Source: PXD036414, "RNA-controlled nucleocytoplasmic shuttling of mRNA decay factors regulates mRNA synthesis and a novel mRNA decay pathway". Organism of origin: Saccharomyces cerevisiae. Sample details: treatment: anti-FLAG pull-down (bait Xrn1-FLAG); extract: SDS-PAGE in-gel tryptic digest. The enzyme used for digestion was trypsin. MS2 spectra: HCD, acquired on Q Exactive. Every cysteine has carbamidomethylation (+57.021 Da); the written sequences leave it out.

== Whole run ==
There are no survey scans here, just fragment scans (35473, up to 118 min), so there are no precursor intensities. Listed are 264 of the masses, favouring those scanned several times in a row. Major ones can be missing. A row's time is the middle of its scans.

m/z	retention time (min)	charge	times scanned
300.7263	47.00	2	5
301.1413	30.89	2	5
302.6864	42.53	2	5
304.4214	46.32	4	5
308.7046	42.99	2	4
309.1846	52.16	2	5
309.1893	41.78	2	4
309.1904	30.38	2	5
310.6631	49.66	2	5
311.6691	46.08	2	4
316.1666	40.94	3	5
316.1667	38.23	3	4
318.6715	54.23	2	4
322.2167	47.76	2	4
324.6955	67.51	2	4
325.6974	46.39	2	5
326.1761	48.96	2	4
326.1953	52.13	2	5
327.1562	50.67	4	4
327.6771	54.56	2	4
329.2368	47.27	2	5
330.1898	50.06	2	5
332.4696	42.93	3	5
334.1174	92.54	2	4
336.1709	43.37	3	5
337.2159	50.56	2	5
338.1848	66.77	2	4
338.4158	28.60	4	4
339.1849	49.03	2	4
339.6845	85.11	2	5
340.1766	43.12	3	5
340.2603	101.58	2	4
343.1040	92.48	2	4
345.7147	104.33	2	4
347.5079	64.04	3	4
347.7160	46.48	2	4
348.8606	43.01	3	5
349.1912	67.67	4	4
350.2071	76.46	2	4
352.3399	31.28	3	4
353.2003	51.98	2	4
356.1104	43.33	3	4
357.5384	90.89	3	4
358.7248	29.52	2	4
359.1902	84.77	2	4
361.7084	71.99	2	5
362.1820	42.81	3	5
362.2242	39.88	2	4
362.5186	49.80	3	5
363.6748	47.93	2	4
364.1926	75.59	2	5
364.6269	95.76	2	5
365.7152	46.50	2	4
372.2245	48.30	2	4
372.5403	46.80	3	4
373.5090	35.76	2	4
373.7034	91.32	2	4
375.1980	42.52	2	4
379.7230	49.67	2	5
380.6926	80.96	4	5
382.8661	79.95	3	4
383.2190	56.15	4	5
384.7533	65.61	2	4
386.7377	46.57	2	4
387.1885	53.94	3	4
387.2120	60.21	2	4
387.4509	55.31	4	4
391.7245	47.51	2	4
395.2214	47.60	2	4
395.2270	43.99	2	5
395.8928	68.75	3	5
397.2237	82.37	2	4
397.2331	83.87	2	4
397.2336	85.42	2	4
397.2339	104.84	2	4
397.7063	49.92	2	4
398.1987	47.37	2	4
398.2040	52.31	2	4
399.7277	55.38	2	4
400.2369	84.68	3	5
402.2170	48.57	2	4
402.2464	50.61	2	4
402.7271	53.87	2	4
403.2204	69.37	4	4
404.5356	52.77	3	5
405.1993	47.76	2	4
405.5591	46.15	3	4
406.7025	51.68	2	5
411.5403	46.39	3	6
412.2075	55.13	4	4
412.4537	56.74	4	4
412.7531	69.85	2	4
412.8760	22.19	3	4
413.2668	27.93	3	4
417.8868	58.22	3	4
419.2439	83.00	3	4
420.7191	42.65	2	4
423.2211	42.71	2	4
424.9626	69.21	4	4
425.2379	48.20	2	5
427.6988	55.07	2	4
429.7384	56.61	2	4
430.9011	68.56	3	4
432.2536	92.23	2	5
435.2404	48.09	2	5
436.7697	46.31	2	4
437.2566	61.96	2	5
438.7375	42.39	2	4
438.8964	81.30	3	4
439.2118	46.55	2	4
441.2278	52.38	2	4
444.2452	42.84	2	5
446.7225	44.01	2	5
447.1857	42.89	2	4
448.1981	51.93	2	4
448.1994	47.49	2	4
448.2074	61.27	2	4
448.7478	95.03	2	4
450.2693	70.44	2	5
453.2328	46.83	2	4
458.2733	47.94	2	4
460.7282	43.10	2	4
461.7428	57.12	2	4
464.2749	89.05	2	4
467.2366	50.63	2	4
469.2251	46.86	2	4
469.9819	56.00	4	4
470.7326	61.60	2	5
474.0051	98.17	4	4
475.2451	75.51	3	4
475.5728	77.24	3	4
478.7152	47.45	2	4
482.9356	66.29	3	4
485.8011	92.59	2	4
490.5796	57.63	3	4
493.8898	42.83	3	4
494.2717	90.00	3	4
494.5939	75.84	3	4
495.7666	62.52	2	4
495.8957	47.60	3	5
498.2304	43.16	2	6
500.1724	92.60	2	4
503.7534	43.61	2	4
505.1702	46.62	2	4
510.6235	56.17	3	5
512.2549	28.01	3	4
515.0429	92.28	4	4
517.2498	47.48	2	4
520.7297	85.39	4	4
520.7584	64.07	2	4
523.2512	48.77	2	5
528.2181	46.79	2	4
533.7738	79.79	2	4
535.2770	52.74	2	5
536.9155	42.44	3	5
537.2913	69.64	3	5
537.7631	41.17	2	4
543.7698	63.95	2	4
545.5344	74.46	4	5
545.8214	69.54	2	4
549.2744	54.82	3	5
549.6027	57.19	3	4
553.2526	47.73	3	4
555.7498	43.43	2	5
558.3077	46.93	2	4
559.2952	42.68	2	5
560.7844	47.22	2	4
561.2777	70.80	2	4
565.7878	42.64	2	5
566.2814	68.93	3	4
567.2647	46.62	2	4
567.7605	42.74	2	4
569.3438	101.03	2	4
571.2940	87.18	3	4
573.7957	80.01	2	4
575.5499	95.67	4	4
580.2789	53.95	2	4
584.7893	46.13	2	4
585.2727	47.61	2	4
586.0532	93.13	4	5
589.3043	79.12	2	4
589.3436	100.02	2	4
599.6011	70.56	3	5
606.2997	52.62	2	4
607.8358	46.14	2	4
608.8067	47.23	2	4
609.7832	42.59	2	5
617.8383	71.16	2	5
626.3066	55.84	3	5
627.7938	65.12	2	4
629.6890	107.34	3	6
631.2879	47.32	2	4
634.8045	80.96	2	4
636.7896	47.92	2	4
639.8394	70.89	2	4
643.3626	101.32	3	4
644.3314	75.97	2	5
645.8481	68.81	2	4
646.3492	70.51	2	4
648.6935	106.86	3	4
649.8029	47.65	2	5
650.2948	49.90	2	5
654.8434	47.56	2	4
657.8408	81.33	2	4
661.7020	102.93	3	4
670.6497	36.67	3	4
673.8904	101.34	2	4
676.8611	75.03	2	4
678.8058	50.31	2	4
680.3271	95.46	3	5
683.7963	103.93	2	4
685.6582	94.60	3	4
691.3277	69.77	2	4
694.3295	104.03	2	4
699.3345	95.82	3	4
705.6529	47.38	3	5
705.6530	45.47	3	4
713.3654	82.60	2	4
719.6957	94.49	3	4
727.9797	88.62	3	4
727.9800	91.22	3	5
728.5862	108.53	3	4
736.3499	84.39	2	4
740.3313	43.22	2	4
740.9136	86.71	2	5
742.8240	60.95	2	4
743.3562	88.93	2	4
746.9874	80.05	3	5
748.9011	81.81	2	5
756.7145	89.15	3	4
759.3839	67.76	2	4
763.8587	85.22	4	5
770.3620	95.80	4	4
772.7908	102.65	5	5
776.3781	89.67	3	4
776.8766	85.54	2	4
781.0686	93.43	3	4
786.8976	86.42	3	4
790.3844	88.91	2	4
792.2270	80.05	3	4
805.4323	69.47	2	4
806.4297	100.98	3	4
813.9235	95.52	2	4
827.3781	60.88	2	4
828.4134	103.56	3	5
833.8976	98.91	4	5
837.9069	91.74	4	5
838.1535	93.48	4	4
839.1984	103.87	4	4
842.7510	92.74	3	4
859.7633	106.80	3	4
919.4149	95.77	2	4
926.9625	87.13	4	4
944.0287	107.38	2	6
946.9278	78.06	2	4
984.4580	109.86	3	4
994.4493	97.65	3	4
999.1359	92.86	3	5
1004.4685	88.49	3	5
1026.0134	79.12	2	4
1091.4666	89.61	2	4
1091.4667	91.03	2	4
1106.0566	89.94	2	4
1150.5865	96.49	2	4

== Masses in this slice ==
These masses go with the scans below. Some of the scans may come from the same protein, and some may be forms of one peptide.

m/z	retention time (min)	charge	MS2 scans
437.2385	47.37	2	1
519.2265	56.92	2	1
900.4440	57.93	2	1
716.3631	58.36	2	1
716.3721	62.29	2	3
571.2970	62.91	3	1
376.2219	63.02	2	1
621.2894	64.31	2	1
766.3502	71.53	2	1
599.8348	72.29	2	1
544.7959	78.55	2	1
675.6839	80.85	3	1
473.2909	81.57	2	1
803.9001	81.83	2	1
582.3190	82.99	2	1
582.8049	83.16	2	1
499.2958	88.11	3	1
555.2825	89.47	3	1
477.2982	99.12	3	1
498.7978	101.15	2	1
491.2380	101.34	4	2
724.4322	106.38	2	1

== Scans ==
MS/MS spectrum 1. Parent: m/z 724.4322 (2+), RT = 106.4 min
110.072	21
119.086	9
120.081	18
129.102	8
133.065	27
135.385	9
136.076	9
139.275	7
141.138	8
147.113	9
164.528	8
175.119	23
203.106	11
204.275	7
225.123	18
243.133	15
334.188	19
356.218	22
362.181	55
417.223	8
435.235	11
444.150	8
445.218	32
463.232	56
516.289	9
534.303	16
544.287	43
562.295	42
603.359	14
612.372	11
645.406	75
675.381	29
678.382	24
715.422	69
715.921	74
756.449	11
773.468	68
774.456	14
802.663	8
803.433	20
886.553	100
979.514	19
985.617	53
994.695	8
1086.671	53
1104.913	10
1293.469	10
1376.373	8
Possible identities: {"[-17.0265]-QLHTVLQPFLLR": "90%"}
Protein: ISWI chromatin-remodeling complex ATPase ISW1 (ISW1, P38144)
Assigned peaks: 110.072 immonium H | 120.081 immonium F | 175.119 y1 | 225.123 b2 | 334.188 a3 | 362.181 b3 | 435.235 a4 | 445.218 b4-H2O | 463.232 b4 | 534.303 a5 | 544.287 b5-H2O | 562.295 b5 | 603.359 y10-H2O²⁺ | 612.372 y10²⁺ | 645.406 y5 | 675.381 b6 | 715.422 precursor-H2O²⁺ | 715.921 precursor-NH3²⁺ | 756.449 y6-NH3 | 773.468 y6 | 803.433 b7 | 886.553 y7 | 985.617 y8 | 1086.671 y9

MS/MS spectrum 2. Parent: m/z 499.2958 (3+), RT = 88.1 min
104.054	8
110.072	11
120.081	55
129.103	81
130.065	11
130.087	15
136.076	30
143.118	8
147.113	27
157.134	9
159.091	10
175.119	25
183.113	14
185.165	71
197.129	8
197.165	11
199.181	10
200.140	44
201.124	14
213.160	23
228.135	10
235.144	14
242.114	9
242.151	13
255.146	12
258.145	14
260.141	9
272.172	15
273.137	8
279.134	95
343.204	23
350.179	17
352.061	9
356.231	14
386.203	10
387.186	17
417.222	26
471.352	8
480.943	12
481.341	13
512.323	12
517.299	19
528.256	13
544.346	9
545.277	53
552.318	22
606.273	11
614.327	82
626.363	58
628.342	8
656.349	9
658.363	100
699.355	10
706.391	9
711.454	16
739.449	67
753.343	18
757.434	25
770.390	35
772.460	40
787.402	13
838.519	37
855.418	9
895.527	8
Possible identities: {"LRLDQLVIQQNR": "99%"}
Protein: ISWI chromatin-remodeling complex ATPase ISW1 (ISW1, P38144)
Assigned peaks: 175.119 y1 | 417.222 y3 | 528.256 y4-NH3 | 545.277 y4 | 626.363 b5 | 658.363 y5 | 711.454 a6 | 739.449 b6 | 757.434 y6 | 838.519 b7
Further peaks fit a co-eluting peptide: KIFYM[+15.9949]AIDGVAPR (3+, m/z 499.60): 272.172 y2 | 552.318 b4 | 614.327 y6 | 699.355 b5 | 770.390 b6

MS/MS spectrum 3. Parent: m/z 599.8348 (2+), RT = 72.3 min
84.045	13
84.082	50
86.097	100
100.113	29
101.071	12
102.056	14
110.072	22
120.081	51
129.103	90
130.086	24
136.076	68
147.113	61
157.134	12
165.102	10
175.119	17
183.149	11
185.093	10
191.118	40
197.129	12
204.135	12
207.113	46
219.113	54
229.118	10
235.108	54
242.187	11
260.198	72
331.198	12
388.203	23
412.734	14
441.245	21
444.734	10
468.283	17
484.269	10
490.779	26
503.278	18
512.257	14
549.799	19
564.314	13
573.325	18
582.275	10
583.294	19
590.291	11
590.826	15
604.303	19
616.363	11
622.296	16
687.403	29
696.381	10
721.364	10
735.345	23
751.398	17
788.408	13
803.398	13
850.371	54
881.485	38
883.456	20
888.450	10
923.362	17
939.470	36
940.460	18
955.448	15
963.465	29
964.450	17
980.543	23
Possible identities: {"AFVGHAIAGDIK": "99%"}
Protein: Uncharacterized protein YDR514C (YDR514C, Q04408)
Assigned peaks: 84.082 immonium K-NH3 | 86.097 immonium L/I | 110.072 immonium H | 120.081 immonium F | 129.103 y1-H2O | 130.086 y1-NH3 | 147.113 y1 | 191.118 a2 | 219.113 b2 | 229.118 internal-DI | 242.187 y2-H2O | 260.198 y2 | 412.734 y8²⁺ | 441.245 y9²⁺ | 484.269 a5 | 490.779 y10²⁺ | 503.278 y5 | 512.257 b5 | 564.314 y11²⁺ | 583.294 b6 | 590.826 precursor-H2O²⁺ | 616.363 y6 | 687.403 y7 | 696.381 b7 | 881.485 y9 | 939.470 b10 | 980.543 y10

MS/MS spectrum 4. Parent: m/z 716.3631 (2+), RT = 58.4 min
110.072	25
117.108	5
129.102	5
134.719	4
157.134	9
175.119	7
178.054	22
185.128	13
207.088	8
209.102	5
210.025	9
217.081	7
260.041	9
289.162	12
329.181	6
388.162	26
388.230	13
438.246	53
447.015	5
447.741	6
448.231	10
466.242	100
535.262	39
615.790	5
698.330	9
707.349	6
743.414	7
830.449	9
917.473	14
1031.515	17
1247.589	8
Possible identities: {"LASENSSQNIVNR": "99%"}
Protein: Histone acetyltransferase SAS3 (SAS3, P34218)
Assigned peaks: 157.134 a2 | 175.119 y1 | 185.128 b2 | 289.162 y2 | 388.230 y3 | 615.790 y11-NH3²⁺ | 707.349 precursor-H2O²⁺ | 743.414 y6 | 830.449 y7 | 917.473 y8 | 1031.515 y9 | 1247.589 y11

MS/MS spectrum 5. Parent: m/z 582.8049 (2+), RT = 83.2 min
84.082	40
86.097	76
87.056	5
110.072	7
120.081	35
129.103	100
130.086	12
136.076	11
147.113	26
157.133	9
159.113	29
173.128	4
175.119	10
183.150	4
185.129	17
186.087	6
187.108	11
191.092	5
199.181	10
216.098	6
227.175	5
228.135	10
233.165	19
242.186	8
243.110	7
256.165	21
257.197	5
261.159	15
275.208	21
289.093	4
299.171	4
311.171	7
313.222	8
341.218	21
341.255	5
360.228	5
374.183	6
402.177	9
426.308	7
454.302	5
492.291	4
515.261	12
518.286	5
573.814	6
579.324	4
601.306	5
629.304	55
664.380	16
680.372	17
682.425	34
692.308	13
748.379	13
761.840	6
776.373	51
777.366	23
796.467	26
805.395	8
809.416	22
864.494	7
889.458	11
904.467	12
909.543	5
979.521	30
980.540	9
Possible identities: {"ANGLETSGIFR": "99%"}
Protein: GTPase-activating protein SAC7 (SAC7, P17121)
Assigned peaks: 86.097 immonium L/I | 87.056 immonium N | 120.081 immonium F | 175.119 y1 | 186.087 b2 | 243.110 b3 | 492.291 y4 | 579.324 y5 | 680.372 y6 | 809.416 y7 | 979.521 y9

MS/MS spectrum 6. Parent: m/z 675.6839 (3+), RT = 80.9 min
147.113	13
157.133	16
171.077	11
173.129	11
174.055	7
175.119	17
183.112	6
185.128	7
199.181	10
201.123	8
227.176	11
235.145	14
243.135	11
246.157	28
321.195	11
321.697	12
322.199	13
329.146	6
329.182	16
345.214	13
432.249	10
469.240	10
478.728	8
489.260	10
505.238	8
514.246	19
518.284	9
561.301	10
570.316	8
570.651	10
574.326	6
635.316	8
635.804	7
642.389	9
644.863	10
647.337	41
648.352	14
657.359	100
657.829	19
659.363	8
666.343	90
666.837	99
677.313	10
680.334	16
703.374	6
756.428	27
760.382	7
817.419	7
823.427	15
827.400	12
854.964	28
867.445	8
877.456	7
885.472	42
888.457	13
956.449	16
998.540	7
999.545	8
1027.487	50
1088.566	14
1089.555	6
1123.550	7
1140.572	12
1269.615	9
Possible identities: {"KPQDPNFEAIEVPQSPTK": "99%"}
Protein: Minichromosome maintenance protein 10 (MCM10, P32354)
Assigned peaks: 147.113 y1 | 329.182 y6²⁺ | 345.214 y3 | 432.249 y4 | 469.240 b4 | 478.728 b8²⁺ | 505.238 b9-H2O²⁺ | 514.246 b9²⁺ | 635.316 b11²⁺ | 657.359 y6 | 680.334 b6 | 756.428 y7 | 827.400 b7 | 885.472 y8 | 956.449 b8 | 1027.487 b9 | 1123.550 b10-NH3 | 1140.572 b10 | 1269.615 b11

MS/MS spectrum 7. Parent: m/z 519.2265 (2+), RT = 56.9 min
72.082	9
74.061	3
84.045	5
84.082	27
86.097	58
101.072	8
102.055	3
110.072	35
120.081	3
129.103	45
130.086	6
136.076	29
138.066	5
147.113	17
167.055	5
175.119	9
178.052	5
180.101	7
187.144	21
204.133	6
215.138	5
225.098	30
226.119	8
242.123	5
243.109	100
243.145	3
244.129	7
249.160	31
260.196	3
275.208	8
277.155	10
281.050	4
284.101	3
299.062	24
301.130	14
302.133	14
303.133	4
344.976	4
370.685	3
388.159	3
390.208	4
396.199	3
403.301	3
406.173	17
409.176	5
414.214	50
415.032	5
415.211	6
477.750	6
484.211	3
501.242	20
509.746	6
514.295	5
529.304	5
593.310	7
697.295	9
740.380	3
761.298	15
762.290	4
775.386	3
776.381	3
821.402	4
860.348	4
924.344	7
Possible identities: {"IYSM[+15.9949]CYGK": "98%"}
Protein: Uncharacterized protein YDR514C (YDR514C, Q04408)
Assigned peaks: 84.082 immonium K-NH3 | 86.097 immonium L/I | 129.103 y1-H2O | 130.086 y1-NH3 | 136.076 immonium Y | 147.113 y1 | 204.133 y2 | 249.160 a2 | 277.155 b2 | 697.295 y6-CH4SO | 761.298 y6

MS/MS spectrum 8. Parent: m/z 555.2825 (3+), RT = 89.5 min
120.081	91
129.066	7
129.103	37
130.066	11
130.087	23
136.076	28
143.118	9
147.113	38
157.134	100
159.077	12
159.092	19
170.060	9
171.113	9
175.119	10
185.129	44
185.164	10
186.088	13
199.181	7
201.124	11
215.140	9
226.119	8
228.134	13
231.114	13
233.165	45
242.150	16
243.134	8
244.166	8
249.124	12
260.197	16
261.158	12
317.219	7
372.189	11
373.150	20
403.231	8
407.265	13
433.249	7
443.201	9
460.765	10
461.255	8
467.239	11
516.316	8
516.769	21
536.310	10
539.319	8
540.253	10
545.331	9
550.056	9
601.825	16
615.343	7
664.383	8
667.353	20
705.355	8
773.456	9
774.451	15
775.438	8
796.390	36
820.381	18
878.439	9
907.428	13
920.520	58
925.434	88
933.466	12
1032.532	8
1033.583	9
Possible identities: {"EFNAGIVLDDATKDR": "90%"}
Protein: ISWI chromatin-remodeling complex ATPase ISW1 (ISW1, P38144)
Assigned peaks: 120.081 immonium F | 175.119 y1 | 249.124 a2 | 373.150 b3-H2O | 467.239 y8²⁺ | 516.769 y9²⁺ | 601.825 y11²⁺ | 705.355 y6 | 820.381 y7 | 933.466 y8 | 1032.532 y9

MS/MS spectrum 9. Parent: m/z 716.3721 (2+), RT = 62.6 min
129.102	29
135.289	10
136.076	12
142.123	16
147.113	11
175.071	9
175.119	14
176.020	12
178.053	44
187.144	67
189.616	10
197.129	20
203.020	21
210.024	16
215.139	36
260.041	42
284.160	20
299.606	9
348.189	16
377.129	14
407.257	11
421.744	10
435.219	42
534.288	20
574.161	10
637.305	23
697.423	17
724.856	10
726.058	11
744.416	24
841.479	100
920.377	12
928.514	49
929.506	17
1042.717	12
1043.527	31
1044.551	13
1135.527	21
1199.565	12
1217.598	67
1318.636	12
Possible identities: {"ITSSDSPPIVSSNK": "99%"}
Protein: GTPase-activating protein SAC7 (SAC7, P17121)
Assigned peaks: 129.102 y1-H2O | 147.113 y1 | 175.071 internal-SS | 187.144 a2 | 197.129 b2-H2O | 215.139 b2 | 284.160 b3-H2O | 348.189 y3 | 377.129 internal-SSDS | 435.219 y4 | 534.288 y5 | 744.416 y7 | 841.479 y8 | 928.514 y9 | 1043.527 y10 | 1217.598 y12 | 1318.636 y13

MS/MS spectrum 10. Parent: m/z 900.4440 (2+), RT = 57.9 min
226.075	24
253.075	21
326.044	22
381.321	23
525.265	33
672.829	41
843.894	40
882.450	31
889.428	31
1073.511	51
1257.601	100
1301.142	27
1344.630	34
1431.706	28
Possible identities: {"LPASSSPSPSPTSSASPSR": "90%"}
Protein: GLC7-interacting protein 4 (GIP4, P39732)
Assigned peaks: 525.265 b6-H2O | 672.829 y14²⁺ | 843.894 y18²⁺ | 889.428 y9 | 1073.511 y11 | 1257.601 y13 | 1344.630 y14

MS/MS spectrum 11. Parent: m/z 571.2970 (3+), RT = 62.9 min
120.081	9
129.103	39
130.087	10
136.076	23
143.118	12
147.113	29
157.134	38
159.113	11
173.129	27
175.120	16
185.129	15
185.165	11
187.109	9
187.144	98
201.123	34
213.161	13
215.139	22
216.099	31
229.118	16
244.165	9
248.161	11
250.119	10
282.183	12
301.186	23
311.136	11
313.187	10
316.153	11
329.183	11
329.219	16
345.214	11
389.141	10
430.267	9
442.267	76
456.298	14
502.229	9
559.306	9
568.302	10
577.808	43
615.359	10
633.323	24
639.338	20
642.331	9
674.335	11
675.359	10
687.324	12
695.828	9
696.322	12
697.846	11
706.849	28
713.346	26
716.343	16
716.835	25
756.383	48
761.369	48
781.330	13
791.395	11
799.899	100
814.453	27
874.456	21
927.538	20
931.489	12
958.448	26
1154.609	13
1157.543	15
Possible identities: {"ISVEEPSKEDGVPPTK": "99%"}
Protein: rRNA 2'-O-methyltransferase fibrillarin (NOP1, P15646)
Assigned peaks: 129.103 y1-H2O | 130.087 y1-NH3 | 147.113 y1 | 173.129 a2 | 201.123 b2 | 248.161 y2 | 282.183 b3-H2O | 313.187 internal-PSK | 316.153 internal-SVE | 345.214 y3 | 442.267 y4 | 577.808 y11²⁺ | 633.323 y12-H2O²⁺ | 642.331 y12²⁺ | 697.846 y13-H2O²⁺ | 706.849 y13²⁺ | 756.383 y14²⁺ | 799.899 y15²⁺ | 1154.609 y11

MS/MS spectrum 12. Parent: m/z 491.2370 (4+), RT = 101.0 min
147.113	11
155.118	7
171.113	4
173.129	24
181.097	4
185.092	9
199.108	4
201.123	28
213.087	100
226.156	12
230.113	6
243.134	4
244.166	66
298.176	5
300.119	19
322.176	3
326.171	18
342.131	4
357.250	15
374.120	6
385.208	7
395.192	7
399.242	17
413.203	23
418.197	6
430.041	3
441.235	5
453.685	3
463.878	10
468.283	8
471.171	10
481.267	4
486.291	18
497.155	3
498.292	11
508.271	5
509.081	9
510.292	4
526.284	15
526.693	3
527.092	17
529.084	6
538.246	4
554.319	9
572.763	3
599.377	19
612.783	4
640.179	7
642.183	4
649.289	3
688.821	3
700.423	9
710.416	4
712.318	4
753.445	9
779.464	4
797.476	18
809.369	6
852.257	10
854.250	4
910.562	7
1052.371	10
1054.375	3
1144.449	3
Possible identities: no reliable match

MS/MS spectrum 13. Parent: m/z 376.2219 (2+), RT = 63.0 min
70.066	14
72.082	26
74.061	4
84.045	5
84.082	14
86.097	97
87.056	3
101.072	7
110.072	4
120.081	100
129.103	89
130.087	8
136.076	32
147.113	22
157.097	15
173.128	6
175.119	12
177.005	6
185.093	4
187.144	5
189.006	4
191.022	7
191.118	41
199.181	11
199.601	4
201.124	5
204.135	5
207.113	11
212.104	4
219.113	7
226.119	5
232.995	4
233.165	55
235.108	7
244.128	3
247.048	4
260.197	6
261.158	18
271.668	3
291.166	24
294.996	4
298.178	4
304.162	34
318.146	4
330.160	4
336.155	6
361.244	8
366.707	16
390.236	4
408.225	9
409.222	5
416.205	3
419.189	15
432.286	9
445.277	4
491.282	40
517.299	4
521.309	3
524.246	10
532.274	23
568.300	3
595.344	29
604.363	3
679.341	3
Possible identities: {"FITVSGK": "95%"}
Protein: ISWI chromatin-remodeling complex ATPase ISW1 (ISW1, P38144)
Assigned peaks: 72.082 immonium V | 74.061 immonium T | 84.082 immonium K-NH3 | 86.097 immonium L/I | 120.081 immonium F | 129.103 y1-H2O | 130.087 y1-NH3 | 147.113 y1 | 173.128 internal-TV-CO | 201.124 internal-TV | 204.135 y2 | 226.119 internal-VSG-H2O | 233.165 a2 | 244.128 internal-VSG | 261.158 b2 | 291.166 y3 | 390.236 y4 | 491.282 y5 | 604.363 y6

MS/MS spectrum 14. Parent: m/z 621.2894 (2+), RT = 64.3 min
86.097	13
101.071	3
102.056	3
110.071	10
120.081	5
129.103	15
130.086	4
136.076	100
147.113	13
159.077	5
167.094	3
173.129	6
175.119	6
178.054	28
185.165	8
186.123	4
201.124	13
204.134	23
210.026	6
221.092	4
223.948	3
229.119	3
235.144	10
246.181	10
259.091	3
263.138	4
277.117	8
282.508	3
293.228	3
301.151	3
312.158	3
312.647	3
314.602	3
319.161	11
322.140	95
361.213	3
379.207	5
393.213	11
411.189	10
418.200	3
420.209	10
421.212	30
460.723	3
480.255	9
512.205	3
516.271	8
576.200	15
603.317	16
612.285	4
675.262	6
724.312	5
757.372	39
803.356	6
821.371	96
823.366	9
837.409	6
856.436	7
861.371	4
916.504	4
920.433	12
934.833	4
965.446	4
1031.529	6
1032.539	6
Possible identities: {"TGYVPTM[+15.9949]DDVK": "99%"}
Protein: ISWI chromatin-remodeling complex ATPase ISW1 (ISW1, P38144)
Assigned peaks: 129.103 y1-H2O | 130.086 y1-NH3 | 136.076 immonium Y | 147.113 y1 | 159.077 b2 | 221.092 internal-GY | 235.144 internal-YV-CO | 246.181 y2 | 263.138 internal-YV | 322.140 b3 | 393.213 a4 | 411.189 y7²⁺ | 421.212 b4 | 460.723 y8²⁺ | 576.200 internal-PTM[+15.9949]DD | 612.285 precursor-H2O²⁺ | 675.262 internal-PTM[+15.9949]DDV | 724.312 y6 | 757.372 y7-CH4SO | 803.356 y7-H2O | 821.371 y7 | 856.436 y8-CH4SO | 920.433 y8

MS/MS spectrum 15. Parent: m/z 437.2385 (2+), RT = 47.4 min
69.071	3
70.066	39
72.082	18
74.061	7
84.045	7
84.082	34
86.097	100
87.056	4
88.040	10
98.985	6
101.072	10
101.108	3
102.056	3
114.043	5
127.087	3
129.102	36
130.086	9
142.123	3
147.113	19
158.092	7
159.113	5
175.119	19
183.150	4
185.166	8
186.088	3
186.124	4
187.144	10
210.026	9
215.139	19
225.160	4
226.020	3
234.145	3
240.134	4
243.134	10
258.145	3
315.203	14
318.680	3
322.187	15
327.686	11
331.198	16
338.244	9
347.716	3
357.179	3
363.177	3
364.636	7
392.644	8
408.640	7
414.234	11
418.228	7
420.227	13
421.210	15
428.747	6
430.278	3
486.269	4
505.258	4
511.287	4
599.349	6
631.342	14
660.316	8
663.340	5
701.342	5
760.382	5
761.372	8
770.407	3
Possible identities: {"IENVSPSK": "99%"}
Protein: GTPase-activating protein SAC7 (SAC7, P17121)
Assigned peaks: 70.066 immonium P | 72.082 immonium V | 84.045 immonium E-H2O | 84.082 immonium K-NH3 | 86.097 immonium L/I | 87.056 immonium N | 101.108 immonium K | 102.056 immonium E | 129.102 y1-H2O | 130.086 y1-NH3 | 147.113 y1 | 215.139 a2 | 234.145 y2 | 243.134 b2 | 331.198 y3 | 357.179 b3 | 418.228 y4 | 631.342 y6 | 760.382 y7

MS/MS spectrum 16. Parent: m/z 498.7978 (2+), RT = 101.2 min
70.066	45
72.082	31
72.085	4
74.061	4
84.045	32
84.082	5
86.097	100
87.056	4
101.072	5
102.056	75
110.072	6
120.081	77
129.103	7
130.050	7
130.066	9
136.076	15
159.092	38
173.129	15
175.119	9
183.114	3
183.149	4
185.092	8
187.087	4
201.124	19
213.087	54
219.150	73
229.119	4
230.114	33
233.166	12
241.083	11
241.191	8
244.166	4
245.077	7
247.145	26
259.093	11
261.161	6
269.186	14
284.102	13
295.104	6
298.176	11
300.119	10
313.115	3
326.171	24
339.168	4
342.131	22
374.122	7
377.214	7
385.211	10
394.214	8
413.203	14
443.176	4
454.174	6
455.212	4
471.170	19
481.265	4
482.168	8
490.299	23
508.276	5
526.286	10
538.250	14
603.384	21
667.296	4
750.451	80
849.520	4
Possible identities: {"FVFLLTTR": "99%"}
Protein: ISWI chromatin-remodeling complex ATPase ISW1 (ISW1, P38144) (or a close relative)
Assigned peaks: 72.082 immonium V | 74.061 immonium T | 86.097 immonium L/I | 120.081 immonium F | 175.119 y1 | 219.150 a2 | 233.166 internal-FL-CO | 247.145 b2 | 261.161 internal-FL | 377.214 y3 | 394.214 b3 | 490.299 y4 | 603.384 y5 | 750.451 y6 | 849.520 y7

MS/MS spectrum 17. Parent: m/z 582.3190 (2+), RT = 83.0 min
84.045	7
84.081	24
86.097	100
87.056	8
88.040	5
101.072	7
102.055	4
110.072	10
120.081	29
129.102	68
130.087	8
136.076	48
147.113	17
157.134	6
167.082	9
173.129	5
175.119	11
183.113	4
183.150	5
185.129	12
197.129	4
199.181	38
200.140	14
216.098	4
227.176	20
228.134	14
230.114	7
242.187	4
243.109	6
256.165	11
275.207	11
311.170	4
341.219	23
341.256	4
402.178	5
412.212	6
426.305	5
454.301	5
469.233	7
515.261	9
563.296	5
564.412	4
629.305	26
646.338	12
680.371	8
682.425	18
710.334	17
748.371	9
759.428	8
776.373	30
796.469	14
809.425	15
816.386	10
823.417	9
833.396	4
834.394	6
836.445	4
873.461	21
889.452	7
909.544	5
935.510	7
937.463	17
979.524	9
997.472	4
Possible identities: {"LLNIM[+15.9949]M[+15.9949]QLR": "99%"}
Protein: ISWI chromatin-remodeling complex ATPase ISW1 (ISW1, P38144)
Assigned peaks: 84.045 immonium Q-NH3 | 86.097 immonium L/I | 87.056 immonium N | 101.072 immonium Q | 175.119 y1 | 199.181 a2 | 227.176 b2 | 341.219 b3 | 412.212 y6²⁺ | 426.305 a4 | 454.301 b4 | 469.233 y7²⁺ | 563.296 y4 | 646.338 y5-CH4SO | 710.334 y5 | 748.371 b6 | 823.417 y6 | 873.461 y7-CH4SO | 937.463 y7

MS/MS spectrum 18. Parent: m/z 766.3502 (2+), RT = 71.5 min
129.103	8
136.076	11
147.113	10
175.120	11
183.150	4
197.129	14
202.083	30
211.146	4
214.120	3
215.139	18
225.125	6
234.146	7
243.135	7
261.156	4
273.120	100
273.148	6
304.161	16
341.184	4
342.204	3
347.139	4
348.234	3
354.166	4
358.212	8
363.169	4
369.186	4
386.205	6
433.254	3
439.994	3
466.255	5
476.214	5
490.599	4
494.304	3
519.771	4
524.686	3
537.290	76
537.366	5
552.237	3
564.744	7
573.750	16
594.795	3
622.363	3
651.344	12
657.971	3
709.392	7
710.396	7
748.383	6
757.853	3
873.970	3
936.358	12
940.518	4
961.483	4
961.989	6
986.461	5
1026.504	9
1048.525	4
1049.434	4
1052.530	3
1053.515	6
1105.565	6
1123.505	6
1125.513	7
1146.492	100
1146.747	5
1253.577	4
Possible identities: {"SNALPLTEDDGDER": "99%"}
Protein: GTPase-activating protein SAC7 (SAC7, P17121)
Assigned peaks: 175.120 y1 | 183.150 internal-LP-CO | 197.129 internal-LT-H2O | 202.083 b2 | 211.146 internal-LP | 215.139 internal-LT | 273.120 b3 | 304.161 y2 | 358.212 a4 | 386.205 b4 | 476.214 y4 | 564.744 y10-H2O²⁺ | 573.750 y10²⁺ | 936.358 y8 | 1049.434 y9 | 1146.492 y10

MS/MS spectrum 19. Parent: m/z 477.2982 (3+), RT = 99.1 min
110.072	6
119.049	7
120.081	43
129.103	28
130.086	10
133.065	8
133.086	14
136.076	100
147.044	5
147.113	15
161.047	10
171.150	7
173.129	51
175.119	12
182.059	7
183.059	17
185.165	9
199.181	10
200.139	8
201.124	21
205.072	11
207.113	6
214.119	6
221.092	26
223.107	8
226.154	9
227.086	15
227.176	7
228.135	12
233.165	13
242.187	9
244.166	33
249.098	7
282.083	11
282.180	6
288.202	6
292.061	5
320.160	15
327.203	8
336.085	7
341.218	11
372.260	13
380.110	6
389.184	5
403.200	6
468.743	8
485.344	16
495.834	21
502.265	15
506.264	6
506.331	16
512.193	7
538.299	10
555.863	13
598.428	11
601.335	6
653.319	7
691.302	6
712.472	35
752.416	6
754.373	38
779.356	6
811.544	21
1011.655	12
Possible identities: {"YGVVSIVNIIKPK": "99%"}
Protein: Phosphatidylinositol 4,5-bisphosphate 5-phosphatase INP51 (INP51, P40559)
Assigned peaks: 129.103 y1-H2O | 130.086 y1-NH3 | 136.076 immonium Y | 147.113 y1 | 221.092 b2 | 226.154 y2-H2O | 244.166 y2 | 320.160 b3 | 327.203 internal-IVN | 341.218 internal-NII | 372.260 y3 | 485.344 y4 | 506.264 b5 | 506.331 y9²⁺ | 555.863 y10²⁺ | 598.428 y5 | 601.335 b6-H2O | 712.472 y6 | 811.544 y7 | 1011.655 y9

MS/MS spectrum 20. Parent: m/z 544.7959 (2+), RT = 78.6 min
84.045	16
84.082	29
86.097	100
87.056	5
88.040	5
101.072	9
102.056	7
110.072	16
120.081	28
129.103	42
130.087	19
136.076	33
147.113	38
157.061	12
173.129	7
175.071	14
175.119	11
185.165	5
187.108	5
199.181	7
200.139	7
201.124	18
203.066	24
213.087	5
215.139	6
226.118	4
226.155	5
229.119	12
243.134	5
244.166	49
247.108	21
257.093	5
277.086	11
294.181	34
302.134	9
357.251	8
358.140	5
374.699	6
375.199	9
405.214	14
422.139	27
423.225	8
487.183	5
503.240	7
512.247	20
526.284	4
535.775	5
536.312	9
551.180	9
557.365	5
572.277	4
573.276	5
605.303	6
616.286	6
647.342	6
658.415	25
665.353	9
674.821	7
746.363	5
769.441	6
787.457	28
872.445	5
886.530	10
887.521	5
Possible identities: {"SDVETSLLPK": "99%"}
Protein: ISWI chromatin-remodeling complex ATPase ISW1 (ISW1, P38144)
Assigned peaks: 84.045 immonium E-H2O | 84.082 immonium K-NH3 | 86.097 immonium L/I | 88.040 immonium D | 102.056 immonium E | 129.103 y1-H2O | 130.087 y1-NH3 | 147.113 y1 | 175.071 a2 | 203.066 b2 | 226.155 y2-H2O | 244.166 y2 | 302.134 b3 | 357.251 y3 | 557.365 y5 | 658.415 y6 | 769.441 y7-H2O | 787.457 y7 | 886.530 y8

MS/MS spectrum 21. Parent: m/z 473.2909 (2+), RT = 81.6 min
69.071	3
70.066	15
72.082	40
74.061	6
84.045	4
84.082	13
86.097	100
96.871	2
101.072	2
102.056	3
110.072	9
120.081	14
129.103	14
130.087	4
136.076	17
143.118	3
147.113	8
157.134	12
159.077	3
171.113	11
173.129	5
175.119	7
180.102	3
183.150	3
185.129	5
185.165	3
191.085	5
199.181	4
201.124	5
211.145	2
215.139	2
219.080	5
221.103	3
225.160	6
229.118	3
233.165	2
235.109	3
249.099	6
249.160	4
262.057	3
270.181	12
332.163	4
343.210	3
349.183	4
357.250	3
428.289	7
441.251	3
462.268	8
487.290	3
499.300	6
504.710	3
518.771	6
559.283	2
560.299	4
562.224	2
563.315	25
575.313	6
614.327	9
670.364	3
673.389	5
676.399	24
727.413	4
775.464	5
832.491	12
Possible identities: {"IGVLTLSSR": "99%"}
Protein: DNA repair and recombination protein RDH54 (RDH54, P38086)
Assigned peaks: 72.082 immonium V | 74.061 immonium T | 86.097 immonium L/I | 143.118 a2 | 171.113 b2 | 173.129 internal-LS-CO | 175.119 y1 | 201.124 internal-LS | 215.139 internal-LT | 270.181 b3 | 349.183 y3 | 462.268 y4 | 563.315 y5 | 676.399 y6 | 775.464 y7 | 832.491 y8

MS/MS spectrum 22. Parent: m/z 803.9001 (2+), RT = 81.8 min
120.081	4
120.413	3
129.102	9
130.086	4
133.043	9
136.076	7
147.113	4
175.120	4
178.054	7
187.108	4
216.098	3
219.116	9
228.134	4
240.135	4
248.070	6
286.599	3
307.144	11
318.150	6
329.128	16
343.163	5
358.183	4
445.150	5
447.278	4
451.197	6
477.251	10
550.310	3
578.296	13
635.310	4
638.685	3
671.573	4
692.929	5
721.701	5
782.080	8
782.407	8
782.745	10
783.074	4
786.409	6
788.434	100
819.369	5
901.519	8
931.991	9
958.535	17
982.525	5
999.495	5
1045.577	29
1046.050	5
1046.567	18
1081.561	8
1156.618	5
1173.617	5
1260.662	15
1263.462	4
Possible identities: {"VSCSQSGIPLTGLCK": "99%"}
Protein: DNA repair and recombination protein RDH54 (RDH54, P38086)
Assigned peaks: 129.102 y1-H2O | 130.086 y1-NH3 | 133.043 immonium C(cam) | 147.113 y1 | 187.108 b2 | 216.098 internal-SQ | 248.070 internal-SC | 307.144 y2 | 329.128 b3-H2O | 477.251 y4 | 578.296 y5 | 788.434 y7 | 819.369 b8 | 901.519 y8 | 958.535 y9 | 1045.577 y10 | 1260.662 y12

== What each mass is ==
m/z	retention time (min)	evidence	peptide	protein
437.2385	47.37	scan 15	IENVSPSK	SAC7
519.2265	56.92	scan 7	IYSM[+15.9949]CYGK	YDR514C
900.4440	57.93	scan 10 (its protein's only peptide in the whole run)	LPASSSPSPSPTSSASPSR	GIP4 (rests on one peptide)
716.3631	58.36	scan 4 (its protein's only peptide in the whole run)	LASENSSQNIVNR	SAS3 (rests on one peptide)
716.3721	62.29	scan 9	ITSSDSPPIVSSNK	SAC7
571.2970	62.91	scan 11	ISVEEPSKEDGVPPTK	NOP1
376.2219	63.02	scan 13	FITVSGK	ISW1
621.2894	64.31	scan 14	TGYVPTM[+15.9949]DDVK	ISW1
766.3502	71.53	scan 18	SNALPLTEDDGDER	SAC7
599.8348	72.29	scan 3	AFVGHAIAGDIK	YDR514C
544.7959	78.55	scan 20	SDVETSLLPK	ISW1
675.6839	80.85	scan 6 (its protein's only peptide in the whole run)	KPQDPNFEAIEVPQSPTK	MCM10 (rests on one peptide)
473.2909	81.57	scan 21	IGVLTLSSR	RDH54
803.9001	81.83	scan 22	VSCSQSGIPLTGLCK	RDH54
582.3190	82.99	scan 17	LLNIM[+15.9949]M[+15.9949]QLR	ISW1
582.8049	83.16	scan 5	ANGLETSGIFR	SAC7
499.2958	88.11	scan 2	LRLDQLVIQQNR	ISW1
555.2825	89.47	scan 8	EFNAGIVLDDATKDR	ISW1
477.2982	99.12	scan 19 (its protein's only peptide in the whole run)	YGVVSIVNIIKPK	INP51 (rests on one peptide)
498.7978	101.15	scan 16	FVFLLTTR	ISW1 (or a close relative)
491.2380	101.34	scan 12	unlabelled	-
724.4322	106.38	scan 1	[-17.0265]-QLHTVLQPFLLR	ISW1

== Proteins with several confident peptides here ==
- Scans 1, 2, 8, 13, 14, 16, 17 and 20: 8 peptides of ISWI chromatin-remodeling complex ATPase ISW1 (ISW1, P38144). These scans cover residues 400-411, 415-424, 465-473, 572-579, 644-655, 829-839, 895-901 and 1056-1070 of its 1129 residues. 1 of the peptides could also come from a close relative.
- Scans 3 and 7: 2 peptides of Uncharacterized protein YDR514C (YDR514C, Q04408). These scans cover residues 301-312 and 352-359 of its 483 residues.
- Scans 5, 9, 15 and 18: 4 peptides of GTPase-activating protein SAC7 (SAC7, P17121). These scans cover residues 12-19, 163-173, 430-443 and 617-630 of its 654 residues.
- Scans 21 and 22: 2 peptides of DNA repair and recombination protein RDH54 (RDH54, P38086). These scans cover residues 373-387 and 414-422 of its 958 residues.